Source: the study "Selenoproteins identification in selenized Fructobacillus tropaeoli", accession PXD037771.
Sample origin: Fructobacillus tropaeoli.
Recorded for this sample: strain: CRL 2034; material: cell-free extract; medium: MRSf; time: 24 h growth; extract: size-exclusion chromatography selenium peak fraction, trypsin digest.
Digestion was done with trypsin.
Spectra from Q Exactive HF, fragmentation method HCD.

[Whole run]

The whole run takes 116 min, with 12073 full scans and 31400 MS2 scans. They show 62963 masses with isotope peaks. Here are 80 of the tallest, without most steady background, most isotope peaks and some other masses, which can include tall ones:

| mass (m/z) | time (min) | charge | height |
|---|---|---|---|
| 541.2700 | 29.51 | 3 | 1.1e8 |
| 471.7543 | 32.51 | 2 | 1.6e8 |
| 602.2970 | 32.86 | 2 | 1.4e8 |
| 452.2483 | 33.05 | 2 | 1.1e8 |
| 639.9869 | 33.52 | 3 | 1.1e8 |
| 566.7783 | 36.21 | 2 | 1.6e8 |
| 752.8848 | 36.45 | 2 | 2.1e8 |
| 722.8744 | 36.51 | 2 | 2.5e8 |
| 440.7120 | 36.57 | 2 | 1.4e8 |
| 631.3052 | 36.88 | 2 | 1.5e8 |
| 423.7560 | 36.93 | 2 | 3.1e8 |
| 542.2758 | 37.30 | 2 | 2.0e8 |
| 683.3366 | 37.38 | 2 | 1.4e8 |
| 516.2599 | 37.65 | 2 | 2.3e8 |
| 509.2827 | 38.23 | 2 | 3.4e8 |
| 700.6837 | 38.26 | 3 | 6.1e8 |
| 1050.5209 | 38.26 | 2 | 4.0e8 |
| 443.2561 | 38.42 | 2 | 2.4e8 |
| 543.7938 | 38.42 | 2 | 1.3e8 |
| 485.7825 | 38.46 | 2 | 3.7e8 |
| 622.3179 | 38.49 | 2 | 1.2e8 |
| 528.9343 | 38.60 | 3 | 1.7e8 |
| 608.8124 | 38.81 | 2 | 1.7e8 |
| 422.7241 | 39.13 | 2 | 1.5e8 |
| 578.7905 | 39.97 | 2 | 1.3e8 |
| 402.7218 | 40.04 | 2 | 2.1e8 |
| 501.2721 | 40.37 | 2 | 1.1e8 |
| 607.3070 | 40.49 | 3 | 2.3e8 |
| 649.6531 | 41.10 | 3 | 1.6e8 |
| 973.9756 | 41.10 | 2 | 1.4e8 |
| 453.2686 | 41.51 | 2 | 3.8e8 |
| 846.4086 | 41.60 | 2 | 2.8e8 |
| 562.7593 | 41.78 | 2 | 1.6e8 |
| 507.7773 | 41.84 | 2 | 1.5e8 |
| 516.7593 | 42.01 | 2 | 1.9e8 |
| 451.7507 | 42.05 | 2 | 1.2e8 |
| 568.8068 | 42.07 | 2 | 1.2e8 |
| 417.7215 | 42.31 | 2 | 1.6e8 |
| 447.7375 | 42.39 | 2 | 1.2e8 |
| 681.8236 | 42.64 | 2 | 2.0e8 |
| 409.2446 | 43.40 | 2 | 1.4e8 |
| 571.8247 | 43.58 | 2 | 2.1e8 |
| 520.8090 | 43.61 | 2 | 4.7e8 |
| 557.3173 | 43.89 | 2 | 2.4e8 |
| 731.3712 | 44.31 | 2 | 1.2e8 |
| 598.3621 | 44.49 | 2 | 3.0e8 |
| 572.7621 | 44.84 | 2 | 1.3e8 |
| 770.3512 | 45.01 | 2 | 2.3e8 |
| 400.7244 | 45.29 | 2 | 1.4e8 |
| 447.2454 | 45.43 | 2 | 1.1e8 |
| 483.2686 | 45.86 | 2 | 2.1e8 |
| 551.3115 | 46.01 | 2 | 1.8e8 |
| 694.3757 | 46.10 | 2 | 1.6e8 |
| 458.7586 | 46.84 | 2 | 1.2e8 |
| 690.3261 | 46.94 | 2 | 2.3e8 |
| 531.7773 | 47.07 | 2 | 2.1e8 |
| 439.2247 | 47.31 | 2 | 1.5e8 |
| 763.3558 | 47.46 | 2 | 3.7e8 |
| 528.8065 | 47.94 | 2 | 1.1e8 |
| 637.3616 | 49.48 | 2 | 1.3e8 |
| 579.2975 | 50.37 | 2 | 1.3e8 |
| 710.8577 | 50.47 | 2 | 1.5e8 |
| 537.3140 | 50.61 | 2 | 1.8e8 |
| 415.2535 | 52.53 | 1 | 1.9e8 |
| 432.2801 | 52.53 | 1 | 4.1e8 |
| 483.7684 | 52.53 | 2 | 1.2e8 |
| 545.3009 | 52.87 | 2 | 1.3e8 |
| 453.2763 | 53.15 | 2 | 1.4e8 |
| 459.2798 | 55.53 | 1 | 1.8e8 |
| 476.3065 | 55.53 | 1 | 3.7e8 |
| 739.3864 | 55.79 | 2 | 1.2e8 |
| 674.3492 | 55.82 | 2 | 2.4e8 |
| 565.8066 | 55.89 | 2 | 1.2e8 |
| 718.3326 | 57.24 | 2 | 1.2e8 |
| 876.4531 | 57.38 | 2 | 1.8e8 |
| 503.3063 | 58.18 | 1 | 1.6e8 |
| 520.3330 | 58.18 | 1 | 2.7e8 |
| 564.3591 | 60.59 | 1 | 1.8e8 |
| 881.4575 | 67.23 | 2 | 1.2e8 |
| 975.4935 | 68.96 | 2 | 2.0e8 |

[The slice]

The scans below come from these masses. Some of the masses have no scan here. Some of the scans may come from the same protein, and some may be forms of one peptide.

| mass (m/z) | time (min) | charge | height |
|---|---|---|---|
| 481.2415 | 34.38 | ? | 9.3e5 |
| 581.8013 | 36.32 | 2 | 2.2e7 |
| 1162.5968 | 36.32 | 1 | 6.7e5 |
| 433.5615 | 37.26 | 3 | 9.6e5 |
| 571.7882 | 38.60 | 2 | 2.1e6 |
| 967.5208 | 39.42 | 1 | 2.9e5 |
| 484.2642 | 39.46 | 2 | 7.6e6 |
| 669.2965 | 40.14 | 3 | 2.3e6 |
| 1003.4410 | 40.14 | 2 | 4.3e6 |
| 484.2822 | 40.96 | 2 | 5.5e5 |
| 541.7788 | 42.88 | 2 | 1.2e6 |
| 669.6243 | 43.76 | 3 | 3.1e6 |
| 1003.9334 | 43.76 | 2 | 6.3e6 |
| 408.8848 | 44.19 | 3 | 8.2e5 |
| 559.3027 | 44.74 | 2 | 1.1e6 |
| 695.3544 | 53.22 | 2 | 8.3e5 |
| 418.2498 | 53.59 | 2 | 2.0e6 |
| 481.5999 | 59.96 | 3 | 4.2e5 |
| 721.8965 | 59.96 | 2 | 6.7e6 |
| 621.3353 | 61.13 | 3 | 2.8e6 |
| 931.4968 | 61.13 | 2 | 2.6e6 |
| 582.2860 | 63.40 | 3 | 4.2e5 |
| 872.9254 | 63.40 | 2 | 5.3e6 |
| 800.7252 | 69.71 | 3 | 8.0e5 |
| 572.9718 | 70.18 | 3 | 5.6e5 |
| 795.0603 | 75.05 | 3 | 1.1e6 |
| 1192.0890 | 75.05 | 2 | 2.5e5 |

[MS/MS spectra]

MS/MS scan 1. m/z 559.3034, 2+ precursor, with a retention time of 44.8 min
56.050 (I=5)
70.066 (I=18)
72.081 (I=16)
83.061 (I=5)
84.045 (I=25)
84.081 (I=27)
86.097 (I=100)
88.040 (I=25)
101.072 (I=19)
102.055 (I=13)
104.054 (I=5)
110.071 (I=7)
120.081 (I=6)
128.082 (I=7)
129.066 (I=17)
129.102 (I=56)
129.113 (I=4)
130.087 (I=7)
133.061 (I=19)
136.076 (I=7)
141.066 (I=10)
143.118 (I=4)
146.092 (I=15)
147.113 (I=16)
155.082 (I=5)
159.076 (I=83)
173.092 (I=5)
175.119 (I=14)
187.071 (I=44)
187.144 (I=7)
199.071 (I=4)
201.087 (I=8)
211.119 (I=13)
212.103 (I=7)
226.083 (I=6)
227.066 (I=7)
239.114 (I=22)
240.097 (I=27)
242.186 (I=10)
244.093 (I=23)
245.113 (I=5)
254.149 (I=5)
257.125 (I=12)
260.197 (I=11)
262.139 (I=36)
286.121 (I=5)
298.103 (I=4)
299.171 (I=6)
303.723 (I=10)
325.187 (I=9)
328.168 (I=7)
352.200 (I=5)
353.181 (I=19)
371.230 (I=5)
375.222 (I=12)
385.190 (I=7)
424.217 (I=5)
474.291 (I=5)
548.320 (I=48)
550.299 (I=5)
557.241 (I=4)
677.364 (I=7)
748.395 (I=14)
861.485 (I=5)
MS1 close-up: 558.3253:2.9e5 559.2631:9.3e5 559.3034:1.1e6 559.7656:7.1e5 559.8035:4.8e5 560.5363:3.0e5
Ranked matches:
1) QQIAEPYIR 99%
From: Uridylate kinase (pyrH, A0A3F3GXV0)
Fragment ions: 70.066 immonium P; 84.045 immonium E-18; 86.097 immonium L/I; 101.072 a1; 102.055 immonium E; 129.113 immonium R; 136.076 immonium Y; 175.119 y1; 239.114 b2-18; 240.097 b2-17; 257.125 b2; 352.200 b3-18; 353.181 b3-17; 424.217 b4-17; 548.320 y4; 550.299 parent-18^2; 677.364 y5; 748.395 y6; 861.485 y7

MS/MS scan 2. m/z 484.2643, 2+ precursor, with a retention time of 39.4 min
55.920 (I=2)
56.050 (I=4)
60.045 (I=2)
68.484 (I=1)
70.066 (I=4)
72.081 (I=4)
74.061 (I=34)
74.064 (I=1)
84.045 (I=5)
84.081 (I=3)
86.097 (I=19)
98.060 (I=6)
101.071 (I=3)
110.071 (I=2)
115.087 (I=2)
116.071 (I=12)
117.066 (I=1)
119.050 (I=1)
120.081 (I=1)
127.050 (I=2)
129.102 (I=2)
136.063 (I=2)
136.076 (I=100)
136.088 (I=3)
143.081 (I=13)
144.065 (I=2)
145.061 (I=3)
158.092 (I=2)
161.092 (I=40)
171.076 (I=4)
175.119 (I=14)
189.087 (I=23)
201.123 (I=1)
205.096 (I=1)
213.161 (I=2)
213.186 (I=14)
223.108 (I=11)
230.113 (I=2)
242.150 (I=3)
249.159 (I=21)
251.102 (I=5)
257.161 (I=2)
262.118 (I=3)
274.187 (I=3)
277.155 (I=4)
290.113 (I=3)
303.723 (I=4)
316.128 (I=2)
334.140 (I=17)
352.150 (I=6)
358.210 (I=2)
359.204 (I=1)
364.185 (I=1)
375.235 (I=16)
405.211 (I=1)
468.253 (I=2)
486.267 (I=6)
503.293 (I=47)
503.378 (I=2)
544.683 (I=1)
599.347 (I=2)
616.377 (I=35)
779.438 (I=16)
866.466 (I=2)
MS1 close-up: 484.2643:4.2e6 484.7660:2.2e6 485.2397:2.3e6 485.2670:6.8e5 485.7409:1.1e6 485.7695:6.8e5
Ranked matches:
1) TSYIQTVR 99%
From: OmpR family (FTRO_0060220, A0A3F3H287)
Fragment ions: 60.045 immonium S; 72.081 immonium V; 74.061 a1; 84.045 immonium Q-17; 86.097 immonium L/I; 101.071 immonium Q; 136.076 immonium Y; 158.092 y1-17; 161.092 a2; 171.076 b2-18; 175.119 y1; 189.087 b2; 201.123 internal TV; 223.108 internal SY-28; 230.113 internal QT; 242.150 internal IQ; 249.159 internal YI-28; 251.102 internal SY; 257.161 y2-17; 274.187 y2; 277.155 internal YI; 334.140 b3-18; 352.150 b3; 358.210 y3-17; 364.185 internal SYI; 375.235 y3; 405.211 internal YIQ; 486.267 y4-17; 503.293 y4; 599.347 y5-17; 616.377 y5; 779.438 y6; 866.466 y7

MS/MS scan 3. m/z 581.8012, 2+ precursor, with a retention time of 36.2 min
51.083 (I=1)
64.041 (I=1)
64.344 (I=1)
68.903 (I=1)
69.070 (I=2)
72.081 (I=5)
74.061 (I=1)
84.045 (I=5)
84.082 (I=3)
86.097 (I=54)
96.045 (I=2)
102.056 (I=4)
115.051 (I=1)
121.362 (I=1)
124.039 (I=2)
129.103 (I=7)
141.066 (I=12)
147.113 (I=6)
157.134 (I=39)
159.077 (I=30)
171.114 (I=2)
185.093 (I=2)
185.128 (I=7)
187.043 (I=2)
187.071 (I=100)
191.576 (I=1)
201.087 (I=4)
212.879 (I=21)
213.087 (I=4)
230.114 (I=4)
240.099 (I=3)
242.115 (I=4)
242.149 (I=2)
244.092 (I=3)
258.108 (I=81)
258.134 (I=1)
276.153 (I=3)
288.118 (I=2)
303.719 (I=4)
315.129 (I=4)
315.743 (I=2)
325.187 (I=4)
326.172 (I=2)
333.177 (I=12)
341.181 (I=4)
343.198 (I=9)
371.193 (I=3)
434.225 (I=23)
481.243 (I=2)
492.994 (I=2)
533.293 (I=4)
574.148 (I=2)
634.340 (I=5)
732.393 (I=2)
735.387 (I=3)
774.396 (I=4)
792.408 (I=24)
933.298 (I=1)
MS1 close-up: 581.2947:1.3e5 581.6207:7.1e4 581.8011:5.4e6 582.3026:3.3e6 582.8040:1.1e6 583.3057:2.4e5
Ranked matches:
1) GEAIGTTVTGEK 99%
From: Uridylate kinase (pyrH, A0A3F3GXV0)
Fragment ions: 72.081 immonium V; 74.061 immonium T; 84.045 immonium E-18; 84.082 immonium K-17; 86.097 immonium L/I; 102.056 immonium E; 129.103 y1-18; 147.113 y1; 157.134 internal AI-28; 159.077 a2; 171.114 internal IG; 185.128 internal AI; 187.071 b2; 201.087 internal EA; 230.114 a3; 240.099 b3-18; 242.149 internal AIG; 258.108 b3; 276.153 y2; 288.118 internal TGE; 333.177 y3; 343.198 a4; 371.193 b4; 434.225 y4; 533.293 y5; 634.340 y6; 735.387 y7; 774.396 y8-18; 792.408 y8

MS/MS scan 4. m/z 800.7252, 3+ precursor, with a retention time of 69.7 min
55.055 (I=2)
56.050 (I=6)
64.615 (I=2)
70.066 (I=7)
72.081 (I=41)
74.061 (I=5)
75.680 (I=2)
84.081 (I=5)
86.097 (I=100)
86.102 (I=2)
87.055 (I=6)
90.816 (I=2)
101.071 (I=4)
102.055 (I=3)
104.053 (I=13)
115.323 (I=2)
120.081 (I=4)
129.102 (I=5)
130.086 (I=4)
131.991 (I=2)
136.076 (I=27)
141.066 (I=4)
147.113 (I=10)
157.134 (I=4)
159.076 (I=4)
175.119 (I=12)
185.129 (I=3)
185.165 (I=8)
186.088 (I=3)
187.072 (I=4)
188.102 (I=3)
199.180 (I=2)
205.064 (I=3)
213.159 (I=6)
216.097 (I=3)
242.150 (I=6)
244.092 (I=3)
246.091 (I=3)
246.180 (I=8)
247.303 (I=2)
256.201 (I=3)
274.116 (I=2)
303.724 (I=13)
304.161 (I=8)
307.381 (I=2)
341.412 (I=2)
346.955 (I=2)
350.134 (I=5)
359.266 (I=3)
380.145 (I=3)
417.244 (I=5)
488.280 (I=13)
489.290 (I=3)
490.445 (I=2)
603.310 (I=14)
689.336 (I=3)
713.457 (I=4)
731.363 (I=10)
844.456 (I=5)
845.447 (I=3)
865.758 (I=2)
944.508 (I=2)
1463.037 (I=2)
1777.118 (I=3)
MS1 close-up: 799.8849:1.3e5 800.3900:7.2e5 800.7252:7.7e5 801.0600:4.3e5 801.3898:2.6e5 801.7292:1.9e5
Ranked matches:
1) ADYTGMLGTTM(+15.99)NALVLQDALER selected as M+1 45%
2) ADYTGM(+15.99)LGTTMNALVLQDALER selected as M+1 40%
From: Uridylate kinase (pyrH, A0A3F3GXV0)
Fragment ions for the leading candidate: 72.081 immonium V; 74.061 immonium T; 86.097 immonium L/I; 87.055 immonium N; 101.071 immonium Q; 102.055 immonium E; 104.053 immonium M; 136.076 immonium Y; 157.134 internal AL-28; 159.076 a2; 175.119 y1; 185.129 internal AL; 185.165 internal LV-28; 186.088 internal NA; 187.072 b2; 213.159 internal LV; 216.097 internal QD-28; 242.150 internal LQ; 244.092 internal QD; 304.161 y2; 350.134 b3; 380.145 internal DYT; 417.244 y3; 488.280 y4; 603.310 y5; 731.363 y6; 844.456 y7

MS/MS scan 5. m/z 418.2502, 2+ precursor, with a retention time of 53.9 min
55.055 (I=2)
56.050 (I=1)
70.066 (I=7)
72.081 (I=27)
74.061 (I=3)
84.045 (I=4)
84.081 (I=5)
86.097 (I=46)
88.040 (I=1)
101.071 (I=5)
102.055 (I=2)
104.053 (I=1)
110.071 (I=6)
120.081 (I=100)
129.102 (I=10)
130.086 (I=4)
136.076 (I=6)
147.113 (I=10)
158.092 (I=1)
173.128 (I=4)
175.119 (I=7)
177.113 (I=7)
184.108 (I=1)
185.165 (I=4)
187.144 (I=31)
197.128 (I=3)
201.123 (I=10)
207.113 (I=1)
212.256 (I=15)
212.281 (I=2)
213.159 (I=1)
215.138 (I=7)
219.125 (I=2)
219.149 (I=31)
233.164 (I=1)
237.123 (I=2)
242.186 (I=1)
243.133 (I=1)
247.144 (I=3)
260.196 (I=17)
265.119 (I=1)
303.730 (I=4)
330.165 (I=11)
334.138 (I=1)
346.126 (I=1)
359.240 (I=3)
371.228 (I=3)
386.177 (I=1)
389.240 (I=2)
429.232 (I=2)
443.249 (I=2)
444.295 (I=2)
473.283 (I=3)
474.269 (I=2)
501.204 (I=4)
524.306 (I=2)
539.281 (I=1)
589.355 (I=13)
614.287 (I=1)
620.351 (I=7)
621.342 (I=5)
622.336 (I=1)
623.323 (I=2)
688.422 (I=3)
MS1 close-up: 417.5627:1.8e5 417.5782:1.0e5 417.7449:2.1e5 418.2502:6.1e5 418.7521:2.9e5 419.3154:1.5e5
Ranked matches:
1) FVSLELK 95%
From: OmpR family (FTRO_0060220, A0A3F3H287)
Fragment ions: 72.081 immonium V; 84.045 immonium E-18; 84.081 immonium K-17; 86.097 immonium L/I; 102.055 immonium E; 120.081 immonium F; 129.102 y1-18; 130.086 y1-17; 147.113 y1; 173.128 internal SL-28; 201.123 internal SL; 215.138 internal LE-28; 219.149 a2; 242.186 y2-18; 243.133 internal LE; 247.144 b2; 260.196 y2; 330.165 internal SLE; 371.228 y3-18; 389.240 y3; 429.232 internal VSLE; 443.249 internal SLEL; 589.355 y5; 688.422 y6

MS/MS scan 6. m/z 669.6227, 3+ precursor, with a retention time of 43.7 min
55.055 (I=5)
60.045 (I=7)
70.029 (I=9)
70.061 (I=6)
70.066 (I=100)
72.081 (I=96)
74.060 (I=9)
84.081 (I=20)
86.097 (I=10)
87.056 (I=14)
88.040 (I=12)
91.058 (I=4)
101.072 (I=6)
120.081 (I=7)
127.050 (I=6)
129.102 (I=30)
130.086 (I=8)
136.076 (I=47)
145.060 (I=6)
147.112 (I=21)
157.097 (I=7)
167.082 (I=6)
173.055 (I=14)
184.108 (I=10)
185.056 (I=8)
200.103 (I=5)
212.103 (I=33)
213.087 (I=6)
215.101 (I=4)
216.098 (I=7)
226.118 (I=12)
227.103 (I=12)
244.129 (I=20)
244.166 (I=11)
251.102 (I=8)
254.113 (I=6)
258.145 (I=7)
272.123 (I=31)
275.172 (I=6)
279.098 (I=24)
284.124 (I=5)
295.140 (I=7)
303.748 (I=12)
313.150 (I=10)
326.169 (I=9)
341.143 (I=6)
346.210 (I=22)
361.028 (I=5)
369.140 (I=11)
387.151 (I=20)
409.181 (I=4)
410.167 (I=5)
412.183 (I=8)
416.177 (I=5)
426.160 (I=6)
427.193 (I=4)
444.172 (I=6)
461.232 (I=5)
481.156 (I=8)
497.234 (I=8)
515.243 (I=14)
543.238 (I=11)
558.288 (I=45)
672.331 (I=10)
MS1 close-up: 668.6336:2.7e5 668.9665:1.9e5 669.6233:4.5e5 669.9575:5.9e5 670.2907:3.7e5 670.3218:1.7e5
Ranked matches:
1) N(+0.98)GVDGVYDSDPNTNPDAQK 98%
From: Uridylate kinase (pyrH, A0A3F3GXV0)
Fragment ions: 60.045 immonium S; 70.066 immonium P; 72.081 immonium V; 74.060 y1^2; 84.081 immonium K-17; 87.056 immonium N; 88.040 a1; 101.072 immonium Q; 129.102 y1-18; 130.086 y1-17; 136.076 immonium Y; 145.060 a2; 147.112 y1; 157.097 internal GV; 173.055 b2; 184.108 internal PN-28; 200.103 internal AQ; 212.103 internal PN; 213.087 internal DP; 215.101 internal VD; 216.098 internal NT; 244.129 a3; 251.102 internal YD-28; 254.113 b3-18; 258.145 y2-17; 272.123 b3; 275.172 y2; 279.098 internal YD; 284.124 internal PDA; 295.140 internal PNT-18; 313.150 internal PNT; 346.210 y3; 369.140 b4-18; 387.151 b4; 412.183 internal PDAQ; 416.177 a5; 426.160 b5-18; 427.193 internal PNTN; 444.172 b5; 461.232 y4; 481.156 internal YDSD; 515.243 a6; 543.238 b6; 558.288 y5; 672.331 y6

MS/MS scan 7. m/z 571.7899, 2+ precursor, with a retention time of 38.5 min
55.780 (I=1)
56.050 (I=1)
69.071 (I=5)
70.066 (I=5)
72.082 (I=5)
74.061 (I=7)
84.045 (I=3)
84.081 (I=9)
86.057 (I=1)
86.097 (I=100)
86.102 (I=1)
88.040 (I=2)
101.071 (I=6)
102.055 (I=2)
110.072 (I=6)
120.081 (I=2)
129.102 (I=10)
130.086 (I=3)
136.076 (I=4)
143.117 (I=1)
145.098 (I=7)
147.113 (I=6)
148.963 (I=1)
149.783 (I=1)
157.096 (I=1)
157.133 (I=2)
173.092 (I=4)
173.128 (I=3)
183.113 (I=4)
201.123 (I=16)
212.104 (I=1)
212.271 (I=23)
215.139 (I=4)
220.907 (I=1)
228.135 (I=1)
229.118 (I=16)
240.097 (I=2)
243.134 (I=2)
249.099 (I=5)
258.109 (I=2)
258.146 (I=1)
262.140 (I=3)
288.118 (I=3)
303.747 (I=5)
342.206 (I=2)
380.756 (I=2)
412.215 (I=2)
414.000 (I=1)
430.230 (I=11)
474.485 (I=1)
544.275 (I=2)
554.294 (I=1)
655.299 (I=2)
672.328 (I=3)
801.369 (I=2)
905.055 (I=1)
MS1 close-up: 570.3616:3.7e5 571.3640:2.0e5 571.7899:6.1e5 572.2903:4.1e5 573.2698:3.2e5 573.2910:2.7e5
Ranked matches:
1) IDIEQNPADK 99%
From: OmpR family (FTRO_0060220, A0A3F3H287)
Fragment ions: 70.066 immonium P; 84.045 immonium E-18; 84.081 immonium K-17; 86.097 immonium L/I; 88.040 immonium D; 101.071 immonium Q; 102.055 immonium E; 129.102 y1-18; 130.086 y1-17; 147.113 y1; 201.123 a2; 212.104 internal NP; 215.139 internal IE-28; 229.118 b2; 240.097 internal EQ-18; 243.134 internal IE; 258.109 internal EQ; 262.140 y2; 342.206 b3; 412.215 y4-18; 430.230 y4; 544.275 y5; 655.299 y6-17; 672.328 y6; 801.369 y7

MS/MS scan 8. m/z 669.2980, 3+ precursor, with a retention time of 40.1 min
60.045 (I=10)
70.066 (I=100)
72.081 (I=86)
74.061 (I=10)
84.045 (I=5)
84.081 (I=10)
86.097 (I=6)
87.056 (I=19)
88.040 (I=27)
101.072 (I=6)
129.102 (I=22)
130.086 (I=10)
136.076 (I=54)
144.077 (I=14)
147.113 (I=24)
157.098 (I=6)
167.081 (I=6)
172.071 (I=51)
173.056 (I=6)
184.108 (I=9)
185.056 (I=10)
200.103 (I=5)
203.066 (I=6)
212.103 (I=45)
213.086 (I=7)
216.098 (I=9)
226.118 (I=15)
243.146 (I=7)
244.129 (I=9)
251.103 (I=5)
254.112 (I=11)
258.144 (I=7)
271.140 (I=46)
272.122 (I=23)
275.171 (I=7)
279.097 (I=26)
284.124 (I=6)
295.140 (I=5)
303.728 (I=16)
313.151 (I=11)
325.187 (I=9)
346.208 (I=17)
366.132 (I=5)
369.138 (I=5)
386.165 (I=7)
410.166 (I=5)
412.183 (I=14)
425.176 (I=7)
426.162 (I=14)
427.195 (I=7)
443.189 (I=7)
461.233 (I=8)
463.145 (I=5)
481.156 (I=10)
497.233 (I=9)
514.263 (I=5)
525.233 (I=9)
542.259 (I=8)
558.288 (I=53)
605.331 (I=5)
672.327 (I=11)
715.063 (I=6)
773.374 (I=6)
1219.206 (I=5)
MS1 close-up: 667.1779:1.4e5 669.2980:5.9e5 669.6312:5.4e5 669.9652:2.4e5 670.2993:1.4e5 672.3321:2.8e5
Relative to scan 6, this peptide measures about 0.97 Da lighter. Recurring here: scan 6's y1, y1^2, y2, y3, y4, y5 and y6. Shifted by that mass: scan 6's b5 to 443.189, b6 to 542.259.
Ranked matches:
1) NGVDGVYDSDPNTNPDAQK 99%
From: Uridylate kinase (pyrH, A0A3F3GXV0)
Fragment ions: 60.045 immonium S; 70.066 immonium P; 72.081 immonium V; 74.061 y1^2; 84.045 immonium Q-17; 84.081 immonium K-17; 87.056 a1; 88.040 immonium D; 101.072 immonium Q; 129.102 y1-18; 130.086 y1-17; 136.076 immonium Y; 144.077 a2; 147.113 y1; 157.098 internal GV; 172.071 b2; 173.056 internal DG; 184.108 internal PN-28; 185.056 internal DS-18; 200.103 internal AQ; 203.066 internal DS; 212.103 internal PN; 213.086 internal DP; 216.098 internal NT; 243.146 a3; 251.103 internal YD-28; 254.112 b3-17; 258.144 y2-17; 271.140 b3; 272.122 internal GVD; 275.171 y2; 279.097 internal YD; 284.124 internal PDA; 295.140 internal PNT-18; 313.151 internal PNT; 346.208 y3; 366.132 internal YDS; 369.138 b4-17; 386.165 b4; 412.183 internal PDAQ; 425.176 b5-18; 426.162 b5-17; 427.195 internal PNTN; 443.189 b5; 461.233 y4; 481.156 internal YDSD; 514.263 a6; 525.233 b6-17; 542.259 b6; 558.288 y5; 672.327 y6; 773.374 y7

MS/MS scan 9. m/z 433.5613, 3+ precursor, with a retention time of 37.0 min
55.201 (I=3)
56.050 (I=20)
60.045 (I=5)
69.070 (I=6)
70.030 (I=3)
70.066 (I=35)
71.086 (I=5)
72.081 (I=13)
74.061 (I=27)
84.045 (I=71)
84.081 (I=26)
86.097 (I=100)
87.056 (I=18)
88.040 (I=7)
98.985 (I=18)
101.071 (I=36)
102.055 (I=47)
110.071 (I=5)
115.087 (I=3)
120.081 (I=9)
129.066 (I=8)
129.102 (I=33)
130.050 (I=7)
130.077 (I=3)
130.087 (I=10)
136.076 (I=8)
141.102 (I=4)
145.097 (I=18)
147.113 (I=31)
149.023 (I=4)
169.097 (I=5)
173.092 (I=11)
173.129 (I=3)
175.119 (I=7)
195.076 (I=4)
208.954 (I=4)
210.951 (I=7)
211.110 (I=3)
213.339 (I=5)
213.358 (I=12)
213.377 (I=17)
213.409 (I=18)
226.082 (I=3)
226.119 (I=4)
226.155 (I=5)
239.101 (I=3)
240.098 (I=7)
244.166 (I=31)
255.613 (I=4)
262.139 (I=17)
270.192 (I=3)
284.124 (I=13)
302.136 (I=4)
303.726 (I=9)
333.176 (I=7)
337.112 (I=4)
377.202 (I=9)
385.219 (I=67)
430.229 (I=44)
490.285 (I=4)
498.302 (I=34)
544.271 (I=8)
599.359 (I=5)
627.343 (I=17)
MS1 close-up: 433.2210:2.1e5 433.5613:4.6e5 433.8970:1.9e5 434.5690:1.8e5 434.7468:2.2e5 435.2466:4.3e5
Against scan 7, this peptide measures about 156.10 Da heavier. The peaks in common include scan 7's y1, y2, y4 and y5. Shifted by that mass: that scan's b2 to 385.219 (b3 here), b3 to 498.302 (b4 here).
Ranked matches:
1) RIDIEQNPADK 99%
From: OmpR family (FTRO_0060220, A0A3F3H287)
Fragment ions: 70.066 immonium P; 74.061 y1^2; 84.045 immonium E-18; 84.081 immonium K-17; 86.097 immonium L/I; 87.056 immonium N; 88.040 immonium D; 101.071 immonium Q; 102.055 immonium E; 129.102 y1-18; 130.087 y1-17; 141.102 internal PA-28; 147.113 y1; 169.097 internal PA; 262.139 y2; 270.192 b2; 284.124 internal PAD; 333.176 y3; 385.219 b3; 430.229 y4; 498.302 b4; 544.271 y5; 627.343 b5

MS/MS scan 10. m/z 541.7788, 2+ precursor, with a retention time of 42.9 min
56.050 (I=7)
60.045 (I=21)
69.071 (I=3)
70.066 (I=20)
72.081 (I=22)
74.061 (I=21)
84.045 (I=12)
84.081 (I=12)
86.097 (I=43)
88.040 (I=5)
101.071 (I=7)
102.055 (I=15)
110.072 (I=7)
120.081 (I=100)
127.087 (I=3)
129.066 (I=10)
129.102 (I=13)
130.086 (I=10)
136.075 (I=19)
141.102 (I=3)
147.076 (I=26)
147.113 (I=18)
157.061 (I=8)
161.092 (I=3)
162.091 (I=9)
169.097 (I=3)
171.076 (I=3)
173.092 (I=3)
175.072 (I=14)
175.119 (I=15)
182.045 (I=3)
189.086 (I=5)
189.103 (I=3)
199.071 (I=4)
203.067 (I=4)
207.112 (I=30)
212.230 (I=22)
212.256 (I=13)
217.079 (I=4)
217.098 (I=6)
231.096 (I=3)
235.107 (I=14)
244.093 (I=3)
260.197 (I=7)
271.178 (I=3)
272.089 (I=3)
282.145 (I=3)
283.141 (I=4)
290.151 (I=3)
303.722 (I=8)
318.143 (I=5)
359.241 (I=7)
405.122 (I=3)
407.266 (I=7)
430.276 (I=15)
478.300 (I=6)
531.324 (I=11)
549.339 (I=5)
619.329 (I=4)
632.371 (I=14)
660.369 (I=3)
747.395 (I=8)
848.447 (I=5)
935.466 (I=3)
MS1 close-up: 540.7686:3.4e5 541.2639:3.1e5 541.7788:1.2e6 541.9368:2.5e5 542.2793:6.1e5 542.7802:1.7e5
Ranked matches:
1) FSTDTTAALR 99%
From: Uridylate kinase (pyrH, A0A3F3GXV0)
Fragment ions: 60.045 immonium S; 74.061 immonium T; 86.097 immonium L/I; 88.040 immonium D; 120.081 immonium F; 161.092 internal ST-28; 171.076 internal ST-18; 173.092 internal TA; 175.119 y1; 189.086 internal ST; 207.112 a2; 217.098 b2-18; 235.107 b2; 271.178 y2-17; 318.143 b3-18; 359.241 y3; 430.276 y4; 531.324 y5; 632.371 y6; 747.395 y7; 848.447 y8

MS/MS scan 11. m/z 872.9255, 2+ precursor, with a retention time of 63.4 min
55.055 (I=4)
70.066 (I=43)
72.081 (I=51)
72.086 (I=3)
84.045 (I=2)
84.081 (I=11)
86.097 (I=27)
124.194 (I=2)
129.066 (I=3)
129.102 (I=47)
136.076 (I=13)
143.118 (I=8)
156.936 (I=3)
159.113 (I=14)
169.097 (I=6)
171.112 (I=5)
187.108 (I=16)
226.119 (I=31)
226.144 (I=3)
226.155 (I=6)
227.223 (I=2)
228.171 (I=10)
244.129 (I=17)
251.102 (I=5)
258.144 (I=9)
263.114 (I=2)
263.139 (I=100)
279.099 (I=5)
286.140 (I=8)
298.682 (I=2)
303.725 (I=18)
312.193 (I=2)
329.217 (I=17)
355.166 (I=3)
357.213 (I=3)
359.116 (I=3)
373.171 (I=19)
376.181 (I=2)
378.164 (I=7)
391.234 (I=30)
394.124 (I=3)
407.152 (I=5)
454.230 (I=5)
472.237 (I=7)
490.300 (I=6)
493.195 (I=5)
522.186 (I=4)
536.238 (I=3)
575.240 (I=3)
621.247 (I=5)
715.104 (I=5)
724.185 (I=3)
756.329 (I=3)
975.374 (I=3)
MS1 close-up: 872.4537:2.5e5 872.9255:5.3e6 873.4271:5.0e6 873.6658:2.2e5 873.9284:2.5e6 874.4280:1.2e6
Ranked matches:
1) VSGLDYGADDYVVKPF 90%
From: OmpR family (FTRO_0060220, A0A3F3H287)
Fragment ions: 70.066 immonium P; 72.081 immonium V; 84.081 immonium K-17; 86.097 immonium L/I; 129.066 internal GA; 136.076 immonium Y; 143.118 internal GL-28; 159.113 a2; 169.097 b2-18; 171.112 internal GL; 187.108 b2; 226.119 b3-18; 226.155 internal KP; 228.171 internal VK; 244.129 b3; 251.102 internal DY-28; 258.144 internal SGL; 263.139 y2; 279.099 internal DY; 286.140 internal GLD; 329.217 a4; 357.213 b4; 373.171 internal SGLD; 378.164 internal DYV; 391.234 y3; 394.124 internal DDY; 454.230 b5-18; 472.237 b5; 490.300 y4; 493.195 internal DDYV

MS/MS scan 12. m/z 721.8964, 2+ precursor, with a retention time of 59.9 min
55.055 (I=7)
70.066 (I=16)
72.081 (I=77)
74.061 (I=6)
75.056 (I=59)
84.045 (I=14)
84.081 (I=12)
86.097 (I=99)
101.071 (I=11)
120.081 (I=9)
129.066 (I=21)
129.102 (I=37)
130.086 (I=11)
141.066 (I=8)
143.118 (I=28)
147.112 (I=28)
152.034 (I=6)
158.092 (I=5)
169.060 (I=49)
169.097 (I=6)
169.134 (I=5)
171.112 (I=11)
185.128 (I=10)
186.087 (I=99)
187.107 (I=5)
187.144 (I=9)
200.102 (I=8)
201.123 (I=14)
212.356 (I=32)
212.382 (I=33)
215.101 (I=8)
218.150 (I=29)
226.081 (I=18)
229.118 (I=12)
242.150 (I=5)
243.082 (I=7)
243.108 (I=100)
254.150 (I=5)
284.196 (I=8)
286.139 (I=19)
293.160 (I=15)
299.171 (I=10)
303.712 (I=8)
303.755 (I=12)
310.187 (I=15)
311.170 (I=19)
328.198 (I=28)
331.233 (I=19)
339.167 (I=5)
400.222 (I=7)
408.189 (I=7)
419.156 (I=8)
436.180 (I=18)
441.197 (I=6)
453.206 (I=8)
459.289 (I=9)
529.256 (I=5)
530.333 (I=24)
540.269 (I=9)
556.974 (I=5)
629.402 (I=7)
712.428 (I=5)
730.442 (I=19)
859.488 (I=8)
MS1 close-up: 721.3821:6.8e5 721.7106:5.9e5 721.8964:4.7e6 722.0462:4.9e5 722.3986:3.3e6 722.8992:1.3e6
Ranked matches:
1) GQGIDLETVAQIAK 99%
From: Uridylate kinase (pyrH, A0A3F3GXV0)
Fragment ions: 72.081 immonium V; 74.061 immonium T; 84.045 immonium E-18; 84.081 immonium K-17; 86.097 immonium L/I; 101.071 immonium Q; 129.102 y1-18; 130.086 y1-17; 143.118 internal GI-28; 147.112 y1; 158.092 a2; 169.060 b2-17; 171.112 internal GI; 185.128 internal IA; 186.087 b2; 200.102 internal AQ; 201.123 y2-17; 218.150 y2; 226.081 b3-17; 229.118 internal ID; 242.150 internal QI; 243.108 b3; 286.139 internal GID; 299.171 internal QGI; 331.233 y3; 339.167 b4-17; 453.206 b5-18; 459.289 y4; 530.333 y5; 629.402 y6; 712.428 y7-18; 730.442 y7; 859.488 y8

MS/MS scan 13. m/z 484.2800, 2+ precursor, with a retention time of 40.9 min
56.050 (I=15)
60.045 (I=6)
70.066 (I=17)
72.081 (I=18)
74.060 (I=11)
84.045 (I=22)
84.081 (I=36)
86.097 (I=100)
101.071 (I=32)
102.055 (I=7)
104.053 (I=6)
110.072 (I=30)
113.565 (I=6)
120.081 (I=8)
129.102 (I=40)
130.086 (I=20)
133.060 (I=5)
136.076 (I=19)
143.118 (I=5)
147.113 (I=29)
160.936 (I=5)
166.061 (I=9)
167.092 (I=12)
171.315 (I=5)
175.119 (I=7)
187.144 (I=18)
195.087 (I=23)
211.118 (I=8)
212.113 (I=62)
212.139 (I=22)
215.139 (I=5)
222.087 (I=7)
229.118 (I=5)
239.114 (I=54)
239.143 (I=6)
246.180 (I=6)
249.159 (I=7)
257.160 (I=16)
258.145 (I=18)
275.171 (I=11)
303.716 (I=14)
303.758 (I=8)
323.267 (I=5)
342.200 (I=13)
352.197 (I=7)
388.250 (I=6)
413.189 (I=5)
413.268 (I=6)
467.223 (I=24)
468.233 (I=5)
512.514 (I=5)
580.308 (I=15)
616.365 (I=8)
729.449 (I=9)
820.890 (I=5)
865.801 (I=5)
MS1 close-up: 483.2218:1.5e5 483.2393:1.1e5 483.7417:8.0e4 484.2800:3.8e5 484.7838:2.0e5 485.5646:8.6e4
Ranked matches:
1) THLDIIQK 99%
From: Uridylate kinase (pyrH, A0A3F3GXV0)
Fragment ions: 74.060 a1; 84.045 immonium Q-17; 84.081 immonium K-17; 86.097 immonium L/I; 101.071 immonium Q; 110.072 immonium H; 129.102 y1-18; 130.086 y1-17; 147.113 y1; 211.118 a2; 239.114 b2; 257.160 y2-18; 258.145 y2-17; 275.171 y2; 342.200 internal LDI; 352.197 b3; 388.250 y3; 467.223 b4; 580.308 b5; 616.365 y5; 729.449 y6

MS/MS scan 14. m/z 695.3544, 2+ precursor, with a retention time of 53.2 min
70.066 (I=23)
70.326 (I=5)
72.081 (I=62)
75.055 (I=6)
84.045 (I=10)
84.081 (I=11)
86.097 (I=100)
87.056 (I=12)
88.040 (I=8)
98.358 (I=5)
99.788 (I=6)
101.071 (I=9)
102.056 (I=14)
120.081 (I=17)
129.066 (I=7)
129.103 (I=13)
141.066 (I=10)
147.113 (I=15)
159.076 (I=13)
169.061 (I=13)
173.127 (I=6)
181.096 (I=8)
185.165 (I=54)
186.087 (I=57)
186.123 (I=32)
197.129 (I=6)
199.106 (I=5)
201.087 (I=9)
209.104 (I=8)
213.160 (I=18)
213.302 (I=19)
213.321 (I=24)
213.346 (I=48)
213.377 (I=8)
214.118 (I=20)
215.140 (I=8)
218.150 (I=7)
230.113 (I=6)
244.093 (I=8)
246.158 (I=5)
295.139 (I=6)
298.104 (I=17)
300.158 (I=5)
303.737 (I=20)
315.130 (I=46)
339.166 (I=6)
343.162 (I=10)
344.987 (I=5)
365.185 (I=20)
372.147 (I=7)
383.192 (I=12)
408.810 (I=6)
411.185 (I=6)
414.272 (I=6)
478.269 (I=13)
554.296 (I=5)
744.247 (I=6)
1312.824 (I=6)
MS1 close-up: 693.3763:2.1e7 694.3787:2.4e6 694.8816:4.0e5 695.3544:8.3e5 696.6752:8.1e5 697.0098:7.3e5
Ranked matches:
1) ANEINADAILM(+15.99)AK 99%
From: Uridylate kinase (pyrH, A0A3F3GXV0)
Fragment ions: 84.045 immonium E-18; 84.081 immonium K-17; 86.097 immonium L/I; 87.056 immonium N; 88.040 immonium D; 102.056 immonium E; 129.103 y1-18; 147.113 y1; 169.061 b2-17; 186.087 b2; 218.150 y2; 298.104 b3-17; 300.158 internal DAI; 315.130 b3; 365.185 y3; 411.185 b4-17; 414.272 y4-64; 478.269 y4

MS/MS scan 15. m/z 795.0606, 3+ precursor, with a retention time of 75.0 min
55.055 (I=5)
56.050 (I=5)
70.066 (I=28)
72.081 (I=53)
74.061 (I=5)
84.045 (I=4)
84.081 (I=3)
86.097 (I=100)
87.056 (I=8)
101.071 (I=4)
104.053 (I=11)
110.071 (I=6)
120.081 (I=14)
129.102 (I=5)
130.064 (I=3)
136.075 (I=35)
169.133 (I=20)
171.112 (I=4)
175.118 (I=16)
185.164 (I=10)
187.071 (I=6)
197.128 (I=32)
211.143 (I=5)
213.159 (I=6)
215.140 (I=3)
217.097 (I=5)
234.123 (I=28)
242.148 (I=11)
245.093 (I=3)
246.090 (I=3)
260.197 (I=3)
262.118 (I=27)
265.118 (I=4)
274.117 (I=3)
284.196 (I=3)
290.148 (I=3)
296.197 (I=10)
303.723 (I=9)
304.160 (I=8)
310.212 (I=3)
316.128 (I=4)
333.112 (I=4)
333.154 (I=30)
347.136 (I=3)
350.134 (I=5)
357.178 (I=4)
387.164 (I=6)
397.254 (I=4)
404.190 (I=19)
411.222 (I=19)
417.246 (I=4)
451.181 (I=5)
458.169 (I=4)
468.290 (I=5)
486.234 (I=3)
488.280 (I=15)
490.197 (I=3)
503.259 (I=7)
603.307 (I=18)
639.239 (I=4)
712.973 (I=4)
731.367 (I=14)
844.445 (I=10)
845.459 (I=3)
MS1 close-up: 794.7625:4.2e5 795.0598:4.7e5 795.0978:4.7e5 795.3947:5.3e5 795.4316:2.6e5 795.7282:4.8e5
Ranked matches:
1) ADYTGMLGTTMNALVLQDALER 99%
From: Uridylate kinase (pyrH, A0A3F3GXV0)
Fragment ions: 72.081 immonium V; 74.061 immonium T; 84.045 immonium E-18; 86.097 immonium L/I; 87.056 immonium N; 101.071 immonium Q; 104.053 immonium M; 136.075 immonium Y; 171.112 internal LG; 175.118 y1; 185.164 internal LV-28; 187.071 b2; 213.159 internal LV; 242.148 internal LQ; 246.090 internal MN; 265.118 internal YT; 284.196 internal ALV; 304.160 y2; 347.136 internal TMN; 350.134 b3; 357.178 y6-18^2; 417.246 y3; 451.181 b4; 488.280 y4; 490.197 b5-18; 603.307 y5; 639.239 b6; 731.367 y6; 844.445 y7
Likely interfering peptide: NFAAVLPVVDPTDYEAVIAHLK (3+, m/z 794.76): 260.197 y2; 262.118 b2; 333.154 b3; 397.254 y3; 404.190 b4; 468.290 y4; 503.259 b5

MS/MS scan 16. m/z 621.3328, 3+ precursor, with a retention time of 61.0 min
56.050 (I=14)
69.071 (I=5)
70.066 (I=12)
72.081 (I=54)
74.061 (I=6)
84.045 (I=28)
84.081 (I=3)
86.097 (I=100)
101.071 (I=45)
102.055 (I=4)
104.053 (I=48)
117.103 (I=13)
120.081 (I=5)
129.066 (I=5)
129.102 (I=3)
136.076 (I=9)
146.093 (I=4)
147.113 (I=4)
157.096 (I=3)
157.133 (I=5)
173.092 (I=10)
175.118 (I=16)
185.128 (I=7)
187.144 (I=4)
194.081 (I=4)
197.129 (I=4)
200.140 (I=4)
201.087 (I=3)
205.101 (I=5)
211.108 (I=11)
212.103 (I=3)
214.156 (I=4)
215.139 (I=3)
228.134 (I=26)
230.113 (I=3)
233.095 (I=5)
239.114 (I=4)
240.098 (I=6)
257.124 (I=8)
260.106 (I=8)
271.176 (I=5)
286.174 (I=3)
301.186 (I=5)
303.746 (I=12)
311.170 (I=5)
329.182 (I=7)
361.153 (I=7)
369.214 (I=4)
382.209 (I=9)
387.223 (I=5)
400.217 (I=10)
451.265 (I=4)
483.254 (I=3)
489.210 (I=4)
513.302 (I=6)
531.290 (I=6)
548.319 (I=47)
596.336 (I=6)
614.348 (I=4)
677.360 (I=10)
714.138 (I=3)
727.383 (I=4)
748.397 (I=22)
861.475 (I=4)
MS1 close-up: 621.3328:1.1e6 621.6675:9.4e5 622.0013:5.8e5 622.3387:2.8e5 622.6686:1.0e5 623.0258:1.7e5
Relative to scan 1, the neutral mass is about 744.38 Da heavier. Shared peaks include scan 1's y1, y4, y5, y6 and y7.
Ranked matches:
1) VQTAITMQQIAEPYIR 99%
From: Uridylate kinase (pyrH, A0A3F3GXV0)
Fragment ions: 70.066 immonium P; 72.081 immonium V; 74.061 immonium T; 84.045 immonium E-18; 86.097 immonium L/I; 101.071 immonium Q; 102.055 immonium E; 104.053 immonium M; 136.076 immonium Y; 157.133 internal AI-28; 173.092 internal TA; 175.118 y1; 185.128 internal AI; 187.144 internal IT-28; 197.129 internal IT-18; 200.140 a2; 201.087 internal AE; 205.101 internal TM-28; 211.108 b2-17; 212.103 internal QT-18; 215.139 internal IT; 228.134 b2; 230.113 internal QT; 233.095 internal TM; 257.124 internal QQ; 260.106 internal MQ; 271.176 y2-17; 286.174 internal TAI; 301.186 a3; 311.170 b3-18; 329.182 b3; 361.153 internal TMQ; 382.209 b4-18; 387.223 internal TAIT; 400.217 b4; 451.265 y3; 489.210 internal TMQQ; 513.302 b5; 531.290 y4-17; 548.319 y4; 596.336 b6-18; 614.348 b6; 677.360 y5; 727.383 b7-18; 748.397 y6; 861.475 y7

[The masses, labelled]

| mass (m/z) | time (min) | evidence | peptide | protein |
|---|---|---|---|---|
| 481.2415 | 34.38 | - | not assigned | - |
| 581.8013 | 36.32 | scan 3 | GEAIGTTVTGEK | pyrH |
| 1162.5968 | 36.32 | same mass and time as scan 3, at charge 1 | GEAIGTTVTGEK | pyrH |
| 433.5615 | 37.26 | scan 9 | RIDIEQNPADK | OmpR family (A0A3F3H287) |
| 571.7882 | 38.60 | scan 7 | IDIEQNPADK | OmpR family (A0A3F3H287) |
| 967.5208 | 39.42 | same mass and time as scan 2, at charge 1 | TSYIQTVR | OmpR family (A0A3F3H287) |
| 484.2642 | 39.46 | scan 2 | TSYIQTVR | OmpR family (A0A3F3H287) |
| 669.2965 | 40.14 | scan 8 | NGVDGVYDSDPNTNPDAQK | pyrH |
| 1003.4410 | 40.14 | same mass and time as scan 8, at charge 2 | NGVDGVYDSDPNTNPDAQK | pyrH |
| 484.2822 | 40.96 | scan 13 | THLDIIQK | pyrH |
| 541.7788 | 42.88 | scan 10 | FSTDTTAALR | pyrH |
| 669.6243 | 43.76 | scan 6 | N(+0.98)GVDGVYDSDPNTNPDAQK | pyrH |
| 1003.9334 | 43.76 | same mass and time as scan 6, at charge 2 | N(+0.98)GVDGVYDSDPNTNPDAQK | pyrH |
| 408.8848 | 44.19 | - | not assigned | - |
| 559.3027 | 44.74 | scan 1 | QQIAEPYIR | pyrH |
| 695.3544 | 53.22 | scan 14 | ANEINADAILM(+15.99)AK | pyrH |
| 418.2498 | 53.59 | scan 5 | FVSLELK | OmpR family (A0A3F3H287) |
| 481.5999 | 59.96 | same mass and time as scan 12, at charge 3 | GQGIDLETVAQIAK | pyrH |
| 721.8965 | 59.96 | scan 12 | GQGIDLETVAQIAK | pyrH |
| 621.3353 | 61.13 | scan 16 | VQTAITMQQIAEPYIR | pyrH |
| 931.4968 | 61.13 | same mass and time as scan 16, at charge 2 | VQTAITMQQIAEPYIR | pyrH |
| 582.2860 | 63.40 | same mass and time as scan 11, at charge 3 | VSGLDYGADDYVVKPF | OmpR family (A0A3F3H287) |
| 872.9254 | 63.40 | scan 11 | VSGLDYGADDYVVKPF | OmpR family (A0A3F3H287) |
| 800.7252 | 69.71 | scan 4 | ADYTGMLGTTM(+15.99)NALVLQDALER selected as M+1 (site uncertain) | pyrH |
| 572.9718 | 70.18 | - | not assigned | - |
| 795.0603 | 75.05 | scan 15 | ADYTGMLGTTMNALVLQDALER | pyrH |
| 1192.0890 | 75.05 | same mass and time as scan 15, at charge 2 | ADYTGMLGTTMNALVLQDALER | pyrH |

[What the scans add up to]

- Scans 1, 3, 4, 6, 8, 10, 12, 13, 14, 15 and 16: 9 peptides of Uridylate kinase (pyrH, A0A3F3GXV0). These scans cover residues 23-36, 73-94, 101-116, 140-181, 186-193 and 230-241 of its 241 residues.
- Scans 2, 5, 7, 9 and 11: 5 peptides of OmpR family (FTRO_0060220, A0A3F3H287). These scans cover residues 16-22, 88-103, 118-128 and 214-221 of its 229 residues.